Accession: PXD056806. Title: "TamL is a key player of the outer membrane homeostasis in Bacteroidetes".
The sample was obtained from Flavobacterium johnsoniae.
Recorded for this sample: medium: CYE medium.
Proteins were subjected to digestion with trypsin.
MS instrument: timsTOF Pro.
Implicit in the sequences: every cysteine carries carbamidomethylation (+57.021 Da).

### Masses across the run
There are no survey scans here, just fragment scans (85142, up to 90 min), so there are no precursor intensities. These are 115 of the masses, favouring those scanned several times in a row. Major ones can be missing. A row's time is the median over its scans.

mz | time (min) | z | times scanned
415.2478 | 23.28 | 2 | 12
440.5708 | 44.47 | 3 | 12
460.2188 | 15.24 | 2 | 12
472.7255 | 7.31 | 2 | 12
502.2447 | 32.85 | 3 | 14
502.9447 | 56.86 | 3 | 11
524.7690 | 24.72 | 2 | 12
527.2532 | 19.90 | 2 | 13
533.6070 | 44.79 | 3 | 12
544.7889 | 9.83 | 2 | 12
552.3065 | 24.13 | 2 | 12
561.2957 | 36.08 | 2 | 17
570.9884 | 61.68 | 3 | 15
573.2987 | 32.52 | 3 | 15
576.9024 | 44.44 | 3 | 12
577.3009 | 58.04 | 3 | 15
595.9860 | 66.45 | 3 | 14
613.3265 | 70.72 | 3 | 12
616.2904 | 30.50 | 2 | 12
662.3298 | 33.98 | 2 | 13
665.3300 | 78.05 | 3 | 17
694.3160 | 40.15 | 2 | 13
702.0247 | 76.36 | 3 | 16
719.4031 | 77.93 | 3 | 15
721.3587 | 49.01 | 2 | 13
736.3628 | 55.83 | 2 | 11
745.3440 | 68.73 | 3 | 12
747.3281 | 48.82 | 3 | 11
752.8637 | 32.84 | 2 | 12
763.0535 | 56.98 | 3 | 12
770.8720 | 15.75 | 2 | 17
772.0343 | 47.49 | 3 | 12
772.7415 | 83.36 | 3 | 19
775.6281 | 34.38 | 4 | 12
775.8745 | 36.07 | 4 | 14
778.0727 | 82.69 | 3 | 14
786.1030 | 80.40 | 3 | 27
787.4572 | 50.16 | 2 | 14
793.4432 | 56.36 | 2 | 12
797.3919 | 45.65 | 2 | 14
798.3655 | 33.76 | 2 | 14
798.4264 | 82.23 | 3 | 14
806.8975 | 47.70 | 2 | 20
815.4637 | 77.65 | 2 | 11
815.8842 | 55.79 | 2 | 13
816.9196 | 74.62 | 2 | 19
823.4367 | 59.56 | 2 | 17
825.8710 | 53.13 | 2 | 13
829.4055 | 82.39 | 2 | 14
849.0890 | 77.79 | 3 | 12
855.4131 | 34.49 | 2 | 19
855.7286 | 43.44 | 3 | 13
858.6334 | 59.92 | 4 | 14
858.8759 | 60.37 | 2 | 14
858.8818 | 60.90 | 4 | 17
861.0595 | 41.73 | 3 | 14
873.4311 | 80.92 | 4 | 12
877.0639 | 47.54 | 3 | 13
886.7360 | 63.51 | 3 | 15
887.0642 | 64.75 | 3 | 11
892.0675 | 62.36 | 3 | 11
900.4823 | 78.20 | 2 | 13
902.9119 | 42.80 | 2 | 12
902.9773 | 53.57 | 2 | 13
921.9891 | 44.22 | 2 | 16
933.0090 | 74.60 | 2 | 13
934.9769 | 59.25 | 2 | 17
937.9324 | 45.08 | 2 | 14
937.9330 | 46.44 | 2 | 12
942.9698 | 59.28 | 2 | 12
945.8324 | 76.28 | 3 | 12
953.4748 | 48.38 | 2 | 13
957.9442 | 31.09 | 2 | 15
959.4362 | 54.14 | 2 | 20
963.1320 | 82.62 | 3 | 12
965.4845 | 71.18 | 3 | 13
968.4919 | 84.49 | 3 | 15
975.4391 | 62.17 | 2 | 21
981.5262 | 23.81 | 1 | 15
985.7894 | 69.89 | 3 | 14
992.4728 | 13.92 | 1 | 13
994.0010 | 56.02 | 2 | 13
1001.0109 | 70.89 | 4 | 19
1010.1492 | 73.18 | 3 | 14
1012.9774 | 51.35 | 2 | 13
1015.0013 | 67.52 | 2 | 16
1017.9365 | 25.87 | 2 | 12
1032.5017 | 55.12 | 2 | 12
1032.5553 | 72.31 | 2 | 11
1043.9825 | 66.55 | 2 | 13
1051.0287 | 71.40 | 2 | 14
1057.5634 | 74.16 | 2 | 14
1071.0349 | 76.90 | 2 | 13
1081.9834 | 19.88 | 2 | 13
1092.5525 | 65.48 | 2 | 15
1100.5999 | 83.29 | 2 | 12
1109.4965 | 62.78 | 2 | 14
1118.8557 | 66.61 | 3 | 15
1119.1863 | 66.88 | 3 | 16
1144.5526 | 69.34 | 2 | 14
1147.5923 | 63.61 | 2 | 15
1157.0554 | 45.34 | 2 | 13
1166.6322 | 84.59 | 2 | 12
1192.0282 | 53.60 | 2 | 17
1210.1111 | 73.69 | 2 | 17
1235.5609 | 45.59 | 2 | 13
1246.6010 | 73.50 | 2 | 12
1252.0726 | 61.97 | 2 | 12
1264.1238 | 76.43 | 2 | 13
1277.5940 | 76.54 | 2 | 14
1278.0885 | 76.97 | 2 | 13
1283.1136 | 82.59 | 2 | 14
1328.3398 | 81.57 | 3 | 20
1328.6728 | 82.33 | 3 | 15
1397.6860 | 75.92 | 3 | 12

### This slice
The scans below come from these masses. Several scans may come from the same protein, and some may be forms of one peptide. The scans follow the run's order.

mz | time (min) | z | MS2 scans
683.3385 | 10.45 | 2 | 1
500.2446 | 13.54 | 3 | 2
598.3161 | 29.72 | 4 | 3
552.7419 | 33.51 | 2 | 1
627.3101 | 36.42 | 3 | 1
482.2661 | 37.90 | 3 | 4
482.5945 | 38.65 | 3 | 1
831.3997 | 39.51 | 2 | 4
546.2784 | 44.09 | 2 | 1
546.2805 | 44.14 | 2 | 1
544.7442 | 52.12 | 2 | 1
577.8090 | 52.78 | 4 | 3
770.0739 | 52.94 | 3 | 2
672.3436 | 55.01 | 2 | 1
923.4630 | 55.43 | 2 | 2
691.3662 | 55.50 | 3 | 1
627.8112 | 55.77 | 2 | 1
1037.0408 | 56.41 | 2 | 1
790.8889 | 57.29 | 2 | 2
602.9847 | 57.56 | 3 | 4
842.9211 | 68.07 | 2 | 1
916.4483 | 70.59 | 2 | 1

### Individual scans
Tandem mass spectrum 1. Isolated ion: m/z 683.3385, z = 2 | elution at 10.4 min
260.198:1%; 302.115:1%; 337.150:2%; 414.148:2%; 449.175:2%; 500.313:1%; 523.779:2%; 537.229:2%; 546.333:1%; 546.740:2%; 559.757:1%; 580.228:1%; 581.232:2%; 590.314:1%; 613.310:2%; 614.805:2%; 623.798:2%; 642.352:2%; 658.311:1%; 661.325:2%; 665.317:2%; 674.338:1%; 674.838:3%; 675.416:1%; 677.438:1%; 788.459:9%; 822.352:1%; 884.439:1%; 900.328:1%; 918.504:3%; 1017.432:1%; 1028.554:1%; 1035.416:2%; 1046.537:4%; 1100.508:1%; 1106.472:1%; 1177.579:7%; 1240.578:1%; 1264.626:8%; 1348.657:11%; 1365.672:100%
Peptide candidates:
  TSMEENKNTALK (very high)
Source protein: L-threonine dehydratase (ilvA, A5FIN1)
Identified fragments: 260.198 is y(2)+, 546.333 is y(5)+, 788.459 is y(7)+, 1046.537 is y(9)+, 523.779 is y(9)++, 1177.579 is y(10)+, 1264.626 is y(11)+, 449.175 is b(4)+, 1106.472 is b(10)+, 1028.554 is y(9)-H2O+, 623.798 is y(11)-H2O++, 302.115 is b(3)-H2O+, 1017.432 is b(9)-H2O+, 674.338 is p-H2O++, 674.838 is p-NH3++, 1365.672 is p+

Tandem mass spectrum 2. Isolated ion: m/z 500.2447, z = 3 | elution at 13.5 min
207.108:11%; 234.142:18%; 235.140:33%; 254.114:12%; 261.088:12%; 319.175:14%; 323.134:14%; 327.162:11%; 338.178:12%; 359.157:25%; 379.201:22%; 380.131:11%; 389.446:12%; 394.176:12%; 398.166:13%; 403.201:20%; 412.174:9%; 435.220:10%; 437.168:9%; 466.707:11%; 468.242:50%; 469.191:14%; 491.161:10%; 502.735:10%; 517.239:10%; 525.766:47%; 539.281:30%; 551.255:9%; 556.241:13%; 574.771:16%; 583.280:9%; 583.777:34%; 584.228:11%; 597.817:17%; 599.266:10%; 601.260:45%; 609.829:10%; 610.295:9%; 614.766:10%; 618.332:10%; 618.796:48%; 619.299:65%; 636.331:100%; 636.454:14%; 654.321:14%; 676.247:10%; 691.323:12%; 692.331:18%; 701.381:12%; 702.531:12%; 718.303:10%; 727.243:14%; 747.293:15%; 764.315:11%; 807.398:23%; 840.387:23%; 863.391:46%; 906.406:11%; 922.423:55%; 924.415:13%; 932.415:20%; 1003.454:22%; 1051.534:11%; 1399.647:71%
Peptide candidates:
  VYADKDGNPAAYSK (very high)
Source protein: Dipeptidyl-peptidase (Fjoh_0416, A5FMW8)
Identified fragments: 234.142 is y(2)+, 468.242 is y(4)+, 539.281 is y(5)+, 636.331 is y(6)+, 807.398 is y(8)+, 922.423 is y(9)+, 525.766 is y(10)++, 583.280 is y(11)++, 618.796 is y(12)++, 1399.647 is y(13)+, 692.331 is b(6)+, 863.391 is b(8)+, 379.201 is y(3)-H2O+, 618.332 is y(6)-H2O+, 619.299 is y(6)-NH3+, 574.771 is y(11)-NH3++, 610.295 is y(12)-NH3++, 691.323 is y(13)-H2O++, 235.140 is a(2)+, 359.157 is int DKD

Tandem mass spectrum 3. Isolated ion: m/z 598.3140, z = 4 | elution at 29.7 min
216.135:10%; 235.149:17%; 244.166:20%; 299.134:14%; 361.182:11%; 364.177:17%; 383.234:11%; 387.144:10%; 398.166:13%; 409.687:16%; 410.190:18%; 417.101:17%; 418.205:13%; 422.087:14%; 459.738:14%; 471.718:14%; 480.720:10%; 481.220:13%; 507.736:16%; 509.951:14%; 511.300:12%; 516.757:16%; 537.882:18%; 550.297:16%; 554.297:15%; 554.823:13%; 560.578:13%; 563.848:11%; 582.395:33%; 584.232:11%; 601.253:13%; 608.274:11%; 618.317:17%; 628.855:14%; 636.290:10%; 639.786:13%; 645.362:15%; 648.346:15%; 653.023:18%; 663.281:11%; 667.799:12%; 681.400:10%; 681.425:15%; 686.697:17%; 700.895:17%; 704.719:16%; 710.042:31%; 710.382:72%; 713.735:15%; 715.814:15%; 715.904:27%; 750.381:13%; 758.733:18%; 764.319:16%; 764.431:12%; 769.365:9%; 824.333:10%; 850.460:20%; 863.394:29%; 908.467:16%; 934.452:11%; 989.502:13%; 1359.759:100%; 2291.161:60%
Relative to scan 2, the neutral mass is about 891.51 Da heavier. The peaks in common include scan 2's b(8)+. Shifted by that mass: that scan's y(4)+ to 1359.759 (y(12)+ here), y(13)+ to 2291.161 (y(21)+ here).
Peptide candidates:
  VYADKDGNPAAYSKDNVPLKPK (high)
Source protein: Dipeptidyl-peptidase (Fjoh_0416, A5FMW8)
Identified fragments: 244.166 is y(2)+, 582.395 is y(5)+, 1359.759 is y(12)+, 715.904 is y(13)++, 764.431 is y(14)++, 509.951 is y(14)+++, 710.042 is y(20)+++, 2291.161 is y(21)+, 863.394 is b(8)+, 480.720 is b(9)++, 511.300 is y(9)-NH3++, 554.823 is y(10)-NH3++, 471.718 is b(9)-H2O++, 507.736 is b(10)-NH3++, 667.799 is b(13)-H2O++, 235.149 is a(2)+, 710.382 is y(20)+++ isotope

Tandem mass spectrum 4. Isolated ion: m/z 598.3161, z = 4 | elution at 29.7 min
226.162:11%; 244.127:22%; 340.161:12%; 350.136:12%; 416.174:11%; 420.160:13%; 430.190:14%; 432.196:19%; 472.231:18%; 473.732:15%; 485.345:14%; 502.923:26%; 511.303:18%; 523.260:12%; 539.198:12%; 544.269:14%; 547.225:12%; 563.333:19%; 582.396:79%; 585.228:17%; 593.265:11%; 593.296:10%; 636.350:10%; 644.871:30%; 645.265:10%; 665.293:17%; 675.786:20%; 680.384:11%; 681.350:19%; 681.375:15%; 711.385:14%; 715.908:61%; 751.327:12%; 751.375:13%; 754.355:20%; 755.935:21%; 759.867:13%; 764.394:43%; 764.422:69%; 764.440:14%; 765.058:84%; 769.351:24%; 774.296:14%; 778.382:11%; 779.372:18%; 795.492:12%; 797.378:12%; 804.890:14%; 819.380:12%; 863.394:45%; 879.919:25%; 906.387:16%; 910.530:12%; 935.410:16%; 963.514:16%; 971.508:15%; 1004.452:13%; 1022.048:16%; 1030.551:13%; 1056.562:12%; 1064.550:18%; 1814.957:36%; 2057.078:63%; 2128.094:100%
The same precursor as scan 3 and at about the same time. Shared peaks include that scan's b(8)+, y(5)+, y(13)++ and y(14)++.
Peptide candidates:
  VYADKDGNPAAYSKDNVPLKPK (very high)
Source protein: Dipeptidyl-peptidase (Fjoh_0416, A5FMW8)
Identified fragments: 485.345 is y(4)+, 582.396 is y(5)+, 910.530 is y(8)+, 563.333 is y(10)++, 644.871 is y(11)++, 680.384 is y(12)++, 715.908 is y(13)++, 764.422 is y(14)++, 971.508 is y(18)++, 2057.078 is y(19)+, 2128.094 is y(20)+, 1064.550 is y(20)++, 764.394 is y(21)+++, 863.394 is b(8)+, 432.196 is b(8)++, 511.303 is y(9)-NH3++, 636.350 is y(11)-NH3++, 244.127 is int DK, 340.161 is int GNPA, 350.136 is int YAD, 416.174 is int DKDG, 430.190 is int ADKD

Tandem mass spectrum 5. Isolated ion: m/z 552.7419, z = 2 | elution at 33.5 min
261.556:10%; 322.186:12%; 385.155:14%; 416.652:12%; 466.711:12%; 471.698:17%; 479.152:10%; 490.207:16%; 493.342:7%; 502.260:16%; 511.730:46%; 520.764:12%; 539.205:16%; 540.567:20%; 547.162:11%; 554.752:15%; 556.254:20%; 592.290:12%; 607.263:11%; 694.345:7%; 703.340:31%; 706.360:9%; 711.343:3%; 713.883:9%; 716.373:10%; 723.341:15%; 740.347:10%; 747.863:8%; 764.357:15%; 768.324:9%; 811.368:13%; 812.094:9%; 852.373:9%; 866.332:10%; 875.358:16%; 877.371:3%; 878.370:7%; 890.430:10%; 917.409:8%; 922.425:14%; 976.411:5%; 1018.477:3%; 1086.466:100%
Peptide candidates:
  QTGDFSM(ox)FR (high)
Source protein: Dipeptidyl-peptidase (Fjoh_0416, A5FMW8)
Identified fragments: 322.186 is y(2)+, 556.254 is y(4)+, 875.358 is y(7)+, 976.411 is y(8)+, 811.368 is y(7)-CH4SO+

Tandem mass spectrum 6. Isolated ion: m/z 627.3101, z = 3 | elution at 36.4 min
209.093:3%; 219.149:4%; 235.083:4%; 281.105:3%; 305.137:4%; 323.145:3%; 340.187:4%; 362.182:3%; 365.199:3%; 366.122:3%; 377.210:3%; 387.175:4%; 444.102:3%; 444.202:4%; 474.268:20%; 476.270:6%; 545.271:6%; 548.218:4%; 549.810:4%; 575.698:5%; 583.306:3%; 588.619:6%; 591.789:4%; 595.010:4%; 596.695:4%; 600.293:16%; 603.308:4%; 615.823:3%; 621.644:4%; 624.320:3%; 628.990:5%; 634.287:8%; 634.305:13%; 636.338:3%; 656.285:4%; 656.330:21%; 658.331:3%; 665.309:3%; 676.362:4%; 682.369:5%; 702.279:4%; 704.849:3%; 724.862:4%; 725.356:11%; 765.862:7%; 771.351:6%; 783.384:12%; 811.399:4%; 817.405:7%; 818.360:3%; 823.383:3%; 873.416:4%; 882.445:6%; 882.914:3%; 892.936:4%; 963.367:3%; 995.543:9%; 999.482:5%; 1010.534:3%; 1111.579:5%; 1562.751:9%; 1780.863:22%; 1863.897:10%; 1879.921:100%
Peptide candidates:
  VFANHLEALNHCPTTR (very high)
Source protein: L-ascorbate metabolism protein UlaG, beta-lactamase superfamily (SAMN05444388_102549, A0A1M5JJX9)
Identified fragments: 377.210 is y(3)+, 474.268 is y(4)+, 634.305 is y(5)+, 771.351 is y(6)+, 656.330 is y(11)++, 724.862 is y(12)++, 1562.751 is y(13)+, 817.405 is y(14)++, 545.271 is y(14)+++, 1780.863 is y(15)+, 682.369 is b(6)+, 811.399 is b(7)+, 882.445 is b(8)+, 995.543 is b(9)+, 219.149 is a(2)+, 621.644 is p-NH3+++, 1879.921 is p+, 323.145 is int ANH

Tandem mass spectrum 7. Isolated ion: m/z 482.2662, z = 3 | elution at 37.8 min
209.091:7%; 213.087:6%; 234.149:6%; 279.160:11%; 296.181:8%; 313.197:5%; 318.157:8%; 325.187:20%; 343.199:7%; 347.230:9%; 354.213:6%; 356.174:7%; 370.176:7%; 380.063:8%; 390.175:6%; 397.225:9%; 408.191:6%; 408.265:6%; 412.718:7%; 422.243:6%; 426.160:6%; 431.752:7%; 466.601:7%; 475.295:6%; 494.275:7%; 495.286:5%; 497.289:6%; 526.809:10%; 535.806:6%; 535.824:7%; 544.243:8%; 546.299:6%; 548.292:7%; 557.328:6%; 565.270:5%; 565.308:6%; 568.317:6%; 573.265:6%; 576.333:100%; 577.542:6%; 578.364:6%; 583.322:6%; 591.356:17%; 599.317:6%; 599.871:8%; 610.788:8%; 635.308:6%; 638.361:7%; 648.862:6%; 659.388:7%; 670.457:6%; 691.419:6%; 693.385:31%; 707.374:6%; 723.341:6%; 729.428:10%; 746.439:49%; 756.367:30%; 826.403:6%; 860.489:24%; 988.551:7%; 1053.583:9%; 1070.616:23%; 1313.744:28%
Peptide candidates:
  MDKPINGITQISK (very high)
Source protein: UspA domain protein (Fjoh_1627, A5FJF6)
Identified fragments: 234.149 is y(2)+, 347.230 is y(3)+, 475.295 is y(4)+, 576.333 is y(5)+, 746.439 is y(7)+, 860.489 is y(8)+, 1070.616 is y(10)+, 535.806 is y(10)++, 599.871 is y(11)++, 1313.744 is y(12)+, 756.367 is b(7)+, 729.428 is y(7)-NH3+, 1053.583 is y(10)-NH3+, 526.809 is y(10)-H2O++, 591.356 is y(11)-NH3++, 648.862 is y(12)-NH3++, 370.176 is b(7)-NH3++, 325.187 is int PIN, 343.199 is int ITQ

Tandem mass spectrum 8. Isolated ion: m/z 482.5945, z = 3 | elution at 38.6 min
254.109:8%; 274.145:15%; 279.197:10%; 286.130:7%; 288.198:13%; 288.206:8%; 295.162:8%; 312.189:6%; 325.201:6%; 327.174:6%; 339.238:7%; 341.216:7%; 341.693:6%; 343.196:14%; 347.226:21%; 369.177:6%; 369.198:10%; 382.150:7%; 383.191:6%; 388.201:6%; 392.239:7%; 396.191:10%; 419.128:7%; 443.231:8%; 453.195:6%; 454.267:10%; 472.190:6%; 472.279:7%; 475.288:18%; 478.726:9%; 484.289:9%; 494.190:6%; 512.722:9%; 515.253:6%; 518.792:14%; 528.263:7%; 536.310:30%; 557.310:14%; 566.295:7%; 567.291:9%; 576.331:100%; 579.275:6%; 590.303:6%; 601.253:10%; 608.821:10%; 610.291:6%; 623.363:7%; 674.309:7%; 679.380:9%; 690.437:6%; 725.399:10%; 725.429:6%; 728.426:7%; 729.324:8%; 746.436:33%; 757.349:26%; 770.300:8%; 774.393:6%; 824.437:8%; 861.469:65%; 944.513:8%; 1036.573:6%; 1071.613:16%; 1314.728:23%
Against scan 7, this peptide measures about 0.98 Da heavier. Shared peaks include that scan's y(3)+, y(4)+, y(5)+ and y(7)+. Moved by the same mass, divided by the ion's charge: that scan's b(7)+ to 757.349, y(8)+ to 861.469, y(10)+ to 1071.613, y(10)++ to 536.310, y(12)+ to 1314.728.
Peptide candidates:
  MDKPIN(deam)GITQISK (very high)
Source protein: UspA domain protein (Fjoh_1627, A5FJF6)
Identified fragments: 347.226 is y(3)+, 475.288 is y(4)+, 576.331 is y(5)+, 746.436 is y(7)+, 861.469 is y(8)+, 1071.613 is y(10)+, 536.310 is y(10)++, 1314.728 is y(12)+, 757.349 is b(7)+, 728.426 is y(7)-H2O+, 567.291 is b(5)-H2O+, 339.238 is int KPI, 343.196 is int ITQ, 383.191 is int PIN(deam)G, 454.267 is int DKPI

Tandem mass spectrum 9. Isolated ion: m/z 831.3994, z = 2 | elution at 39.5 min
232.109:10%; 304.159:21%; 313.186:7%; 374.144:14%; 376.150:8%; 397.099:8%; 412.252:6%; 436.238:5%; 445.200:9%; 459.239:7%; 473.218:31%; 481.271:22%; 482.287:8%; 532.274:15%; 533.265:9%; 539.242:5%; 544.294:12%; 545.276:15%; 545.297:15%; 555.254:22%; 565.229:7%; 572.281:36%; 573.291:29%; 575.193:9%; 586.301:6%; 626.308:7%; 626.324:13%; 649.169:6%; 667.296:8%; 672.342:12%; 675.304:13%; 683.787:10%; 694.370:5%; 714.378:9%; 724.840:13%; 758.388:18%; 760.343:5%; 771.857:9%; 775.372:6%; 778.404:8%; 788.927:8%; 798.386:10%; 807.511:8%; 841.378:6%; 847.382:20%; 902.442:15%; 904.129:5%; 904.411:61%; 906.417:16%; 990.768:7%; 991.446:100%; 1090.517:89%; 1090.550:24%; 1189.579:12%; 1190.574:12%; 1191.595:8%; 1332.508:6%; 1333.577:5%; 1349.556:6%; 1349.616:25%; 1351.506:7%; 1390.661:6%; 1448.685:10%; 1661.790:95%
Peptide candidates:
  NVVCVVSGSNNDIER (very high)
Source protein: L-threonine dehydratase (ilvA, A5FIN1)
Identified fragments: 304.159 is y(2)+, 532.274 is y(4)+, 847.382 is y(7)+, 904.411 is y(8)+, 991.446 is y(9)+, 1090.517 is y(10)+, 1189.579 is y(11)+, 1349.616 is y(12)+, 675.304 is y(12)++, 1448.685 is y(13)+, 724.840 is y(13)++, 313.186 is b(3)+, 473.218 is b(4)+, 572.281 is b(5)+, 758.388 is b(7)+, 902.442 is b(9)+, 555.254 is b(5)-NH3+, 798.386 is b(8)-NH3+, 544.294 is a(5)+, 1661.790 is p+, 1190.574 is y(11)+ isotope

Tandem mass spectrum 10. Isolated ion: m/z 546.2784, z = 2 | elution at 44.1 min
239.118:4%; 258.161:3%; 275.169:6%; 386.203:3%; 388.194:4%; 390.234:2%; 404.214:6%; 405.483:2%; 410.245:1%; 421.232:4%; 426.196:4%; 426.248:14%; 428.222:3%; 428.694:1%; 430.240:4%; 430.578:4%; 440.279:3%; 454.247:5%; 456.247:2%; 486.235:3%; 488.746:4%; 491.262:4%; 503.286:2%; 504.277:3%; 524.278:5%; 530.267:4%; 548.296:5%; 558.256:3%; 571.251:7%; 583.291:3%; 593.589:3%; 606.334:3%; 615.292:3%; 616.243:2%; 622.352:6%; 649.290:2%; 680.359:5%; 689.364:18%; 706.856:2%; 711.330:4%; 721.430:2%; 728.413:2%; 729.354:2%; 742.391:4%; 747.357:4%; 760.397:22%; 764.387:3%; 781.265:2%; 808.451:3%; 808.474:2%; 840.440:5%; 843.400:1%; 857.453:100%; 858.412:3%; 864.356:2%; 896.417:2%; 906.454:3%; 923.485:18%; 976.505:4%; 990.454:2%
Peptide candidates:
  AYPAWVEGAK (very high)
Source protein: Dipeptidyl-peptidase (Fjoh_0416, A5FMW8)
Identified fragments: 275.169 is y(3)+, 404.214 is y(4)+, 503.286 is y(5)+, 689.364 is y(6)+, 760.397 is y(7)+, 857.453 is y(8)+, 386.203 is y(4)-H2O+, 742.391 is y(7)-H2O+, 840.440 is y(8)-NH3+, 454.247 is int PAWV, 486.235 is int AWVE, 583.291 is int PAWVE

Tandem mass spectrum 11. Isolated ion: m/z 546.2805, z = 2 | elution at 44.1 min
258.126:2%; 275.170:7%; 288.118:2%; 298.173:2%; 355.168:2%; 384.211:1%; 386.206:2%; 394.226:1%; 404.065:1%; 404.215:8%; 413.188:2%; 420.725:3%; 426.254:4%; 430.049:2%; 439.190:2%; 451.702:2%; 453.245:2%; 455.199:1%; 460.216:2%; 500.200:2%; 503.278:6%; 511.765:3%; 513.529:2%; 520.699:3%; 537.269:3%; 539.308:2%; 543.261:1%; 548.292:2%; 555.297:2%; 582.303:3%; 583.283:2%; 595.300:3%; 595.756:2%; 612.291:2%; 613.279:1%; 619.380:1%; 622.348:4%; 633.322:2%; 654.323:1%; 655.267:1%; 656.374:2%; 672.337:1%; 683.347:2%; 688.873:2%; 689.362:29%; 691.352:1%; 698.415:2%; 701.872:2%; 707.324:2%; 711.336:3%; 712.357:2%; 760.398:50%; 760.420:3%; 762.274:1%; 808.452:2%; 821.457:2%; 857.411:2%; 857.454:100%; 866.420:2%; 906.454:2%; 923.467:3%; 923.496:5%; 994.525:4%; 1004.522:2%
The same precursor as scan 10 and at about the same time. Recurring here: that scan's y(3)+, y(4)+, y(5)+, y(6)+, y(7)+ and y(8)+.
Peptide candidates:
  AYPAWVEGAK (very high)
Source protein: Dipeptidyl-peptidase (Fjoh_0416, A5FMW8)
Identified fragments: 275.170 is y(3)+, 404.215 is y(4)+, 503.278 is y(5)+, 689.362 is y(6)+, 760.398 is y(7)+, 857.454 is y(8)+, 386.206 is y(4)-H2O+, 672.337 is y(6)-NH3+, 537.269 is p-H2O++, 258.126 is int AW

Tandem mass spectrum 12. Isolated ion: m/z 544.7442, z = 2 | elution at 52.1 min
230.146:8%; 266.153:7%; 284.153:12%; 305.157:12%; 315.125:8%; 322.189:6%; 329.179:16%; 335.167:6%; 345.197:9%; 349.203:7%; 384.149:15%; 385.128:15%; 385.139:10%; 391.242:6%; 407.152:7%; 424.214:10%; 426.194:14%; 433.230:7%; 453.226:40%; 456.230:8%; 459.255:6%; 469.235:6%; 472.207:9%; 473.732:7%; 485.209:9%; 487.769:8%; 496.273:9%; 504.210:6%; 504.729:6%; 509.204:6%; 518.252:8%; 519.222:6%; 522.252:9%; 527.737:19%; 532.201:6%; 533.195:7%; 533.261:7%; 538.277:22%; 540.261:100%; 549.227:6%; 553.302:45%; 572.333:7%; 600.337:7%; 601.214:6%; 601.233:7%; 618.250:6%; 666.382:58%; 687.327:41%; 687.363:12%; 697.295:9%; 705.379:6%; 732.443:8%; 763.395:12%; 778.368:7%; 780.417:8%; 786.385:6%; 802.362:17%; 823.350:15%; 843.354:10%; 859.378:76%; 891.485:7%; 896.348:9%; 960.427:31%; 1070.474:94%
Compared with scan 5, this peptide measures about 16.00 Da lighter. Recurring here: that scan's y(2)+. Shifted by that mass: that scan's y(4)+ to 540.261, y(7)+ to 859.378, y(8)+ to 960.427.
Peptide candidates:
  QTGDFSMFR (very high)
Source protein: Dipeptidyl-peptidase (Fjoh_0416, A5FMW8)
Identified fragments: 322.189 is y(2)+, 453.226 is y(3)+, 540.261 is y(4)+, 687.327 is y(5)+, 802.362 is y(6)+, 859.378 is y(7)+, 960.427 is y(8)+, 549.227 is b(5)+, 305.157 is y(2)-NH3+, 522.252 is y(4)-H2O+, 335.167 is y(5)-H2O++, 472.207 is y(8)-NH3++, 384.149 is b(4)-H2O+, 385.139 is b(4)-NH3+, 532.201 is b(5)-NH3+, 618.250 is b(6)-H2O+, 896.348 is b(8)-H2O+

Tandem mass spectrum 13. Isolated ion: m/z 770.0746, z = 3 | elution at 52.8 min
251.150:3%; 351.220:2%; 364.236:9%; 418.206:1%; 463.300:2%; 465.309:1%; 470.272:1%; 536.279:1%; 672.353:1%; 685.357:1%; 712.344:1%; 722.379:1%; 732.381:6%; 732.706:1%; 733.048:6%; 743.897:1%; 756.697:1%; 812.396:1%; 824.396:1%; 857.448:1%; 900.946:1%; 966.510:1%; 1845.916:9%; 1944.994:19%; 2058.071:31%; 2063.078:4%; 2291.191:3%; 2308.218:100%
Peptide candidates:
  IHLVSICTPNSFKPTHVTEK (high)
Source protein: UspA domain protein (Fjoh_1627, A5FJF6)
Identified fragments: 470.272 is y(8)++, 1845.916 is y(16)+, 1944.994 is y(17)+, 2058.071 is y(18)+, 732.381 is y(19)+++, 251.150 is b(2)+, 364.236 is b(3)+, 463.300 is b(4)+, 685.357 is b(12)++, 966.510 is b(17)++, 2308.218 is p+

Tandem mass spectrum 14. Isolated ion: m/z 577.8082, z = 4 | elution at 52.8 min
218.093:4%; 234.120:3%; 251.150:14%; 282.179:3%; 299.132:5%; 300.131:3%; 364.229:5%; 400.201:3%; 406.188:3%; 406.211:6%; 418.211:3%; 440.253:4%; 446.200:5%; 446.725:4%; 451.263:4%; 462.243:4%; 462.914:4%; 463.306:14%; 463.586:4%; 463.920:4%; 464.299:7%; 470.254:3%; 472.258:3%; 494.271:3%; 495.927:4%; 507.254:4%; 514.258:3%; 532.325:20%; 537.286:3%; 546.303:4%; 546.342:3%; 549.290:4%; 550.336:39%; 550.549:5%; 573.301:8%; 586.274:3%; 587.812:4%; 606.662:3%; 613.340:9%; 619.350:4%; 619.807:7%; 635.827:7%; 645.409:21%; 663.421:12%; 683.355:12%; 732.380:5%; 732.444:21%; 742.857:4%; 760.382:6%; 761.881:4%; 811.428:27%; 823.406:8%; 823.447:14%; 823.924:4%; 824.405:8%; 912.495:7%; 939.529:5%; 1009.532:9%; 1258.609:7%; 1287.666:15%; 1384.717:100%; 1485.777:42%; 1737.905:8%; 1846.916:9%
The same neutral mass as scan 13, in a different charge state and at about the same time. Shared peaks include that scan's b(2)+, b(3)+, b(4)+ and y(19)+++.
Peptide candidates:
  IHLVSICTPNSFKPTHVTEK (very high)
Source protein: UspA domain protein (Fjoh_1627, A5FJF6)
Identified fragments: 613.340 is y(5)+, 811.428 is y(7)+, 406.211 is y(7)++, 939.529 is y(8)+, 1287.666 is y(11)+, 1384.717 is y(12)+, 462.243 is y(12)+++, 1485.777 is y(13)+, 495.927 is y(13)+++, 823.406 is y(14)++, 732.380 is y(19)+++, 251.150 is b(2)+, 364.229 is b(3)+, 463.306 is b(4)+, 550.336 is b(5)+, 663.421 is b(6)+, 823.447 is b(7)+, 635.827 is y(11)-NH3++, 532.325 is b(5)-H2O+, 645.409 is b(6)-H2O+, 573.301 is p-H2O++++, 299.132 is int PNS, 446.200 is int PNSF

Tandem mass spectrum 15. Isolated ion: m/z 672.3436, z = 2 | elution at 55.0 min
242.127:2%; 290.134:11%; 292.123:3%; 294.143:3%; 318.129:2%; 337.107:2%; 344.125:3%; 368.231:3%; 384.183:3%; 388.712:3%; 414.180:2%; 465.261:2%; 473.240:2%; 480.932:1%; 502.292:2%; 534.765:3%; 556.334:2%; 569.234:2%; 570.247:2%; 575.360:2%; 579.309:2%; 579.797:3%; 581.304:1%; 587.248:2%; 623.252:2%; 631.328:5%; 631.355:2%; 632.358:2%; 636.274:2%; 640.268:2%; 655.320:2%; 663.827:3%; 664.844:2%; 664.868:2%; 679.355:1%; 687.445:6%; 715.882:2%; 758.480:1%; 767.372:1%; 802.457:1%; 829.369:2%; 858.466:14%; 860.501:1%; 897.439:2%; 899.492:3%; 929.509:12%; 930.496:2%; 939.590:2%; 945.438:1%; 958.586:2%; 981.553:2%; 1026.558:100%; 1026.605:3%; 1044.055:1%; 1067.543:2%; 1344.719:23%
Peptide candidates:
  WMPAGGIEQNIK (very high)
Source protein: Dipeptidyl-peptidase (Fjoh_0416, A5FMW8)
Identified fragments: 502.292 is y(4)+, 631.328 is y(5)+, 858.466 is y(8)+, 929.509 is y(9)+, 465.261 is y(9)++, 1026.558 is y(10)+, 579.309 is y(11)++, 318.129 is b(2)+, 290.134 is a(2)+, 663.827 is p-NH3++

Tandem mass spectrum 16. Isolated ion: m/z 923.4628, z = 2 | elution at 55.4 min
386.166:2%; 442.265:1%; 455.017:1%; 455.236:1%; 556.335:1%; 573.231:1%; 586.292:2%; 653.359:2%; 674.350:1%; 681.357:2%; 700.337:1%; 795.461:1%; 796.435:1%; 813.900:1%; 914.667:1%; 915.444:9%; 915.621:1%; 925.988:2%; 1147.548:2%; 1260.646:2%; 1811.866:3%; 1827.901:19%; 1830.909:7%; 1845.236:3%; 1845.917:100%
Peptide candidates:
  QQEISLIEKENSENGK (high)
Source protein: Dipeptidyl-peptidase (Fjoh_0416, A5FMW8)
Identified fragments: 1147.548 is y(10)+, 1260.646 is y(11)+, 674.350 is y(12)++, 386.166 is b(3)+, 586.292 is b(5)+, 681.357 is b(6)-H2O+, 1845.917 is p+

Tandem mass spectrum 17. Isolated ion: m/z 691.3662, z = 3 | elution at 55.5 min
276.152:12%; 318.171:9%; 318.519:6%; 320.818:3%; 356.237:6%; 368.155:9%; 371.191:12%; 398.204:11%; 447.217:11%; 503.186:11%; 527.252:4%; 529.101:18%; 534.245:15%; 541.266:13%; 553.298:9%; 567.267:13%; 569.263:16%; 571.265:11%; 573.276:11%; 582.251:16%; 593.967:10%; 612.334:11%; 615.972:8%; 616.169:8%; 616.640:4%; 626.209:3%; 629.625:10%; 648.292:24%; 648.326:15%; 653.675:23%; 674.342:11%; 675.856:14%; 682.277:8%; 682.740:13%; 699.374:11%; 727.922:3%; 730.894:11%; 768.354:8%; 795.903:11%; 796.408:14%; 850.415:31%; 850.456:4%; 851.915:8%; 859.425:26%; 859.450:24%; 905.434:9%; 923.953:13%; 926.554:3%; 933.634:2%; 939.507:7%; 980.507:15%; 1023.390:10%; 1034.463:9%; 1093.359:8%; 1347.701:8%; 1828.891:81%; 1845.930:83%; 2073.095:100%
Peptide candidates:
  IIQQEISLIEKENSENGK (very high)
Source protein: Dipeptidyl-peptidase (Fjoh_0416, A5FMW8)
Identified fragments: 318.171 is y(3)+, 447.217 is y(4)+, 534.245 is y(5)+, 648.292 is y(6)+, 905.434 is y(8)+, 1034.463 is y(9)+, 1347.701 is y(12)+, 674.342 is y(12)++, 730.894 is y(13)++, 859.425 is y(15)++, 1845.930 is y(16)+, 615.972 is y(16)+++, 653.675 is y(17)+++, 612.334 is b(5)+, 850.415 is y(15)-H2O++, 1828.891 is y(16)-NH3+, 371.191 is int QEI

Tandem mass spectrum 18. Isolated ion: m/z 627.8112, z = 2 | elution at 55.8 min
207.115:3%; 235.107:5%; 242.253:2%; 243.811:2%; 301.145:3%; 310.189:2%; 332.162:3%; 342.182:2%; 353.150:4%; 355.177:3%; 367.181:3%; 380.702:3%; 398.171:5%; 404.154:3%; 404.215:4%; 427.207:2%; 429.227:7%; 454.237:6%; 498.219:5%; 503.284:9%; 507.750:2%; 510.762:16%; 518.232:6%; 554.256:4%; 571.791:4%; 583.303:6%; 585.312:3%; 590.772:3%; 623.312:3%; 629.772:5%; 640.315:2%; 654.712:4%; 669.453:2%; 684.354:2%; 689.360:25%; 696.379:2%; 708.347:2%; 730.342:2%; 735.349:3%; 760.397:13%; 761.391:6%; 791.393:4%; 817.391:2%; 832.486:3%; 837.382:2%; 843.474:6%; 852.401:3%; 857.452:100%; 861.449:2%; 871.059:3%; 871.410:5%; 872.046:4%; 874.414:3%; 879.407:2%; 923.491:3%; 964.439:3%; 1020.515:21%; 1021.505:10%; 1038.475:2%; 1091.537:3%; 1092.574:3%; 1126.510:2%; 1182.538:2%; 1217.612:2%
Compared with scan 11, this peptide measures about 163.06 Da heavier. Recurring here: scan 11's y(4)+, y(5)+, y(6)+, y(7)+ and y(8)+.
Peptide candidates:
  YAYPAWVEGAK (very high)
Source protein: Dipeptidyl-peptidase (Fjoh_0416, A5FMW8)
Identified fragments: 404.215 is y(4)+, 503.284 is y(5)+, 689.360 is y(6)+, 760.397 is y(7)+, 380.702 is y(7)++, 857.452 is y(8)+, 429.227 is y(8)++, 1020.515 is y(9)+, 510.762 is y(9)++, 235.107 is b(2)+, 398.171 is b(3)+, 207.115 is a(2)+, 332.162 is int AYP, 355.177 is int PAW

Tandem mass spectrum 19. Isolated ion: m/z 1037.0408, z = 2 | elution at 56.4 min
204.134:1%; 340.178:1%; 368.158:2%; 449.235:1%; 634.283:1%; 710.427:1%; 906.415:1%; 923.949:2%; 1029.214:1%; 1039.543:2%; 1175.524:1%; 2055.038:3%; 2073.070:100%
Peptide candidates:
  IIQQEISLIEKENSEN(deam)GK (low)
  IIQQEISLIEKEN(deam)SENGK (very low)
Source protein: Dipeptidyl-peptidase (Fjoh_0416, A5FMW8), if the peptide is right
Identified fragments (first sequence): 204.134 is y(2)+, 906.415 is y(8)+, 923.949 is y(16)++, 2073.070 is p+

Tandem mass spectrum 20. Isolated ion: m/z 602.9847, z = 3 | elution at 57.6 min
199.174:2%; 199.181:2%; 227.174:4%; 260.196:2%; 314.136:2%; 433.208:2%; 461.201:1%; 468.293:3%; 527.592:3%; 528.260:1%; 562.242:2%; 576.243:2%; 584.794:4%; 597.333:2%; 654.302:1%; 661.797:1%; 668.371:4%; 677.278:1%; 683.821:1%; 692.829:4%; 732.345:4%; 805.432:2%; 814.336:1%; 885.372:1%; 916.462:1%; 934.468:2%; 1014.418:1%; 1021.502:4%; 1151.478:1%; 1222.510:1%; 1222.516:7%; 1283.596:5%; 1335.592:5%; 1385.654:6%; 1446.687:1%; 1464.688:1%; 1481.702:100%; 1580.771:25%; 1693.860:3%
Peptide candidates:
  ILVPTDFSEHAEHALK (very high)
Source protein: UspA domain protein (Fjoh_1627, A5FJF6)
Identified fragments: 260.196 is y(2)+, 468.293 is y(4)+, 597.333 is y(5)+, 668.371 is y(6)+, 805.432 is y(7)+, 934.468 is y(8)+, 1021.502 is y(9)+, 584.794 is y(10)++, 1283.596 is y(11)+, 692.829 is y(12)++, 1481.702 is y(13)+, 1580.771 is y(14)+, 527.592 is y(14)+++, 1693.860 is y(15)+, 227.174 is b(2)+, 916.462 is y(8)-H2O+, 683.821 is y(12)-H2O++, 1464.688 is y(13)-NH3+, 732.345 is y(13)-H2O++, 199.181 is a(2)+, 314.136 is int PTD, 461.201 is int PTDF, 677.278 is int PTDFSE

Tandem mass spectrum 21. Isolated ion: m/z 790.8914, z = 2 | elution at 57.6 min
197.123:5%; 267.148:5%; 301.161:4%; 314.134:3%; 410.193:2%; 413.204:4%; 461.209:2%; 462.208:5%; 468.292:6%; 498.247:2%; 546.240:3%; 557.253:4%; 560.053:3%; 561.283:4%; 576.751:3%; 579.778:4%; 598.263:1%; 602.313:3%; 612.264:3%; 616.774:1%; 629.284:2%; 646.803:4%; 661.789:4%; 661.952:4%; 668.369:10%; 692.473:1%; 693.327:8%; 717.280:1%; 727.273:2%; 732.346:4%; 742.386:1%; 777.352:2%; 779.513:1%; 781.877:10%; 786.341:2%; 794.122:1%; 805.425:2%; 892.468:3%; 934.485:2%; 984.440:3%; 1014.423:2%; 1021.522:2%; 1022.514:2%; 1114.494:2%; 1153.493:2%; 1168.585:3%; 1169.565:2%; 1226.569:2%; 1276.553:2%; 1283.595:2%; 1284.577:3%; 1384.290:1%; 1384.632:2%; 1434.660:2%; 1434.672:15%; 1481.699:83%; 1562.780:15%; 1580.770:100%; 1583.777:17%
Against scan 20, the neutral mass is about 226.16 Da lighter. Shared peaks include that scan's y(4)+, y(6)+, y(7)+, y(8)+, y(9)+, y(11)+ and y(13)+.
Peptide candidates:
  VPTDFSEHAEHALK (very high)
Source protein: UspA domain protein (Fjoh_1627, A5FJF6)
Identified fragments: 468.292 is y(4)+, 668.369 is y(6)+, 805.425 is y(7)+, 934.485 is y(8)+, 1021.522 is y(9)+, 1168.585 is y(10)+, 1283.595 is y(11)+, 1384.632 is y(12)+, 1481.699 is y(13)+, 413.204 is b(4)+, 984.440 is b(9)+, 557.253 is b(10)++, 1434.660 is b(13)+, 732.346 is y(13)-H2O++, 629.284 is b(6)-H2O+, 616.774 is b(11)-H2O++, 781.877 is p-H2O++, 1580.770 is p+, 314.134 is int PTD

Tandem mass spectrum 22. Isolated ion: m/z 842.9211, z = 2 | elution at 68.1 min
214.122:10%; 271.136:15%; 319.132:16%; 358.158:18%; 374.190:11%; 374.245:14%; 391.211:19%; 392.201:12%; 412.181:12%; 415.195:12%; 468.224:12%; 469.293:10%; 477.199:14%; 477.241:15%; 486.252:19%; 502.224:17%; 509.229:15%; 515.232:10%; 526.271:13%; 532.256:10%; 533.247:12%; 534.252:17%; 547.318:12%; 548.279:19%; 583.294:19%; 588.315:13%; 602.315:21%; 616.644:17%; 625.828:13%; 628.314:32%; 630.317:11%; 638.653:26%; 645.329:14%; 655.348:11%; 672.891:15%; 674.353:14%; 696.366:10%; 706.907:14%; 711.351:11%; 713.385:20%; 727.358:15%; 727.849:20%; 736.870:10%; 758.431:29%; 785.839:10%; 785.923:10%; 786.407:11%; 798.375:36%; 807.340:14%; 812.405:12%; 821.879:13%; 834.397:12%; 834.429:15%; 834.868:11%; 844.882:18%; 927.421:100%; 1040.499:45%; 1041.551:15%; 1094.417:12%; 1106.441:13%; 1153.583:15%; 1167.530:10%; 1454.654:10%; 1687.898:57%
Peptide candidates:
  NVGNFLIESYASNTR (very high)
Source protein: Nucleotidyltransferase (BKM63_13350, A0A1J7C728)
Identified fragments: 477.241 is y(4)+, 548.279 is y(5)+, 711.351 is y(6)+, 798.375 is y(7)+, 927.421 is y(8)+, 1040.499 is y(9)+, 1153.583 is y(10)+, 214.122 is b(2)+, 271.136 is b(3)+, 532.256 is b(5)+, 645.329 is b(6)+, 758.431 is b(7)+, 727.358 is y(13)-H2O++, 727.849 is y(13)-NH3++, 515.232 is b(5)-NH3+, 628.314 is b(6)-NH3+, 834.397 is p-NH3++, 374.245 is int FLI

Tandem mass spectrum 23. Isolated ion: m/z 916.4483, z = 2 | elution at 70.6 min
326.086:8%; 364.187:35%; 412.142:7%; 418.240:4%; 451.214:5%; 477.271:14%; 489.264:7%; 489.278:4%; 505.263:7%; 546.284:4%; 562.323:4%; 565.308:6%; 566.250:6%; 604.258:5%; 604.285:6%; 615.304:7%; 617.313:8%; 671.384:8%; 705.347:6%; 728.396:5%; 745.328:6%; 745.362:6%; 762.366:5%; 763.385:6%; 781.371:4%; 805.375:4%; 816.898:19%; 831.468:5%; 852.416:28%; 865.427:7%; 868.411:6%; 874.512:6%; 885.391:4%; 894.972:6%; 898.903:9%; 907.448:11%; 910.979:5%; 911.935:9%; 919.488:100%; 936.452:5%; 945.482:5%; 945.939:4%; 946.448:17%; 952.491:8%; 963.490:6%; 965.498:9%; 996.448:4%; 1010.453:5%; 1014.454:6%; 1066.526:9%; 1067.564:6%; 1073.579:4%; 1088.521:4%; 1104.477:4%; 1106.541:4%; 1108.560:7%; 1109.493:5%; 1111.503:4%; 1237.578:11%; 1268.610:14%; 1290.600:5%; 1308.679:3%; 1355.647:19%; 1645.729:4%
Peptide candidates:
  SIYISSDTIFTDDVQK (very high)
Source protein: L-ascorbate metabolism protein UlaG, beta-lactamase superfamily (SAMN05444388_102549, A0A1M5JJX9)
Identified fragments: 489.264 is y(4)+, 604.285 is y(5)+, 705.347 is y(6)+, 852.416 is y(7)+, 965.498 is y(8)+, 1066.526 is y(9)+, 1268.610 is y(11)+, 1355.647 is y(12)+, 364.187 is b(3)+, 477.271 is b(4)+, 546.284 is b(5)-H2O+, 907.448 is p-H2O++

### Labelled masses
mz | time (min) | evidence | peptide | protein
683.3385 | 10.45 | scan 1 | TSMEENKNTALK | ilvA
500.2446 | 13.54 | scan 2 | VYADKDGNPAAYSK | Dipeptidyl-peptidase (A5FMW8)
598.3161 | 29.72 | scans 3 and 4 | VYADKDGNPAAYSKDNVPLKPK | Dipeptidyl-peptidase (A5FMW8)
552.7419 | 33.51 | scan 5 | QTGDFSM(ox)FR | Dipeptidyl-peptidase (A5FMW8)
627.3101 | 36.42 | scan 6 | VFANHLEALNHCPTTR | L-ascorbate metabolism protein UlaG, beta-lactamase superfamily (A0A1M5JJX9)
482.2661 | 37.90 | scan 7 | MDKPINGITQISK | UspA domain protein (A5FJF6)
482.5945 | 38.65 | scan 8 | MDKPIN(deam)GITQISK | UspA domain protein (A5FJF6)
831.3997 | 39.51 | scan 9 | NVVCVVSGSNNDIER | ilvA
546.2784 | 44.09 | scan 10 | AYPAWVEGAK | Dipeptidyl-peptidase (A5FMW8)
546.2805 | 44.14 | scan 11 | AYPAWVEGAK | Dipeptidyl-peptidase (A5FMW8)
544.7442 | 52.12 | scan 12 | QTGDFSMFR | Dipeptidyl-peptidase (A5FMW8)
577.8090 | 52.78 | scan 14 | IHLVSICTPNSFKPTHVTEK | UspA domain protein (A5FJF6)
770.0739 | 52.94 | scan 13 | IHLVSICTPNSFKPTHVTEK | UspA domain protein (A5FJF6)
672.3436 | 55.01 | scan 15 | WMPAGGIEQNIK | Dipeptidyl-peptidase (A5FMW8)
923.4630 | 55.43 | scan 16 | QQEISLIEKENSENGK | Dipeptidyl-peptidase (A5FMW8)
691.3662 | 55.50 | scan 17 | IIQQEISLIEKENSENGK | Dipeptidyl-peptidase (A5FMW8)
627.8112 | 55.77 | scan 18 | YAYPAWVEGAK | Dipeptidyl-peptidase (A5FMW8)
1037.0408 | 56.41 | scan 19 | IIQQEISLIEKENSEN(deam)GK (only a guess) | Dipeptidyl-peptidase (A5FMW8), if the peptide is right
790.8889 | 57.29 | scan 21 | VPTDFSEHAEHALK | UspA domain protein (A5FJF6)
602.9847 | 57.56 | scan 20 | ILVPTDFSEHAEHALK | UspA domain protein (A5FJF6)
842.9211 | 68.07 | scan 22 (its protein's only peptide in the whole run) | NVGNFLIESYASNTR | Nucleotidyltransferase (A0A1J7C728) (rests on one peptide)
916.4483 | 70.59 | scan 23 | SIYISSDTIFTDDVQK | L-ascorbate metabolism protein UlaG, beta-lactamase superfamily (A0A1M5JJX9)

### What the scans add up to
- Scans 1 and 9: 2 peptides of L-threonine dehydratase (ilvA, A5FIN1). These scans cover residues 215-226 and 300-314 of its 414 residues.
- Scans 2, 3, 4, 5, 10, 11, 12, 15, 16, 17 and 18: 8 peptides of Dipeptidyl-peptidase (Fjoh_0416, A5FMW8). These scans cover residues 150-167, 217-247 and 275-297 of its 714 residues. Scan 19 may belong here too.
- Scans 6 and 23: 2 peptides of L-ascorbate metabolism protein UlaG, beta-lactamase superfamily (SAMN05444388_102549, A0A1M5JJX9). These scans cover residues 154-169 and 212-227 of its 255 residues.
- Scans 7, 8, 13, 14, 20 and 21: 4 peptides of UspA domain protein (Fjoh_1627, A5FJF6). These scans cover residues 4-19, 88-100 and 180-199 of its 274 residues.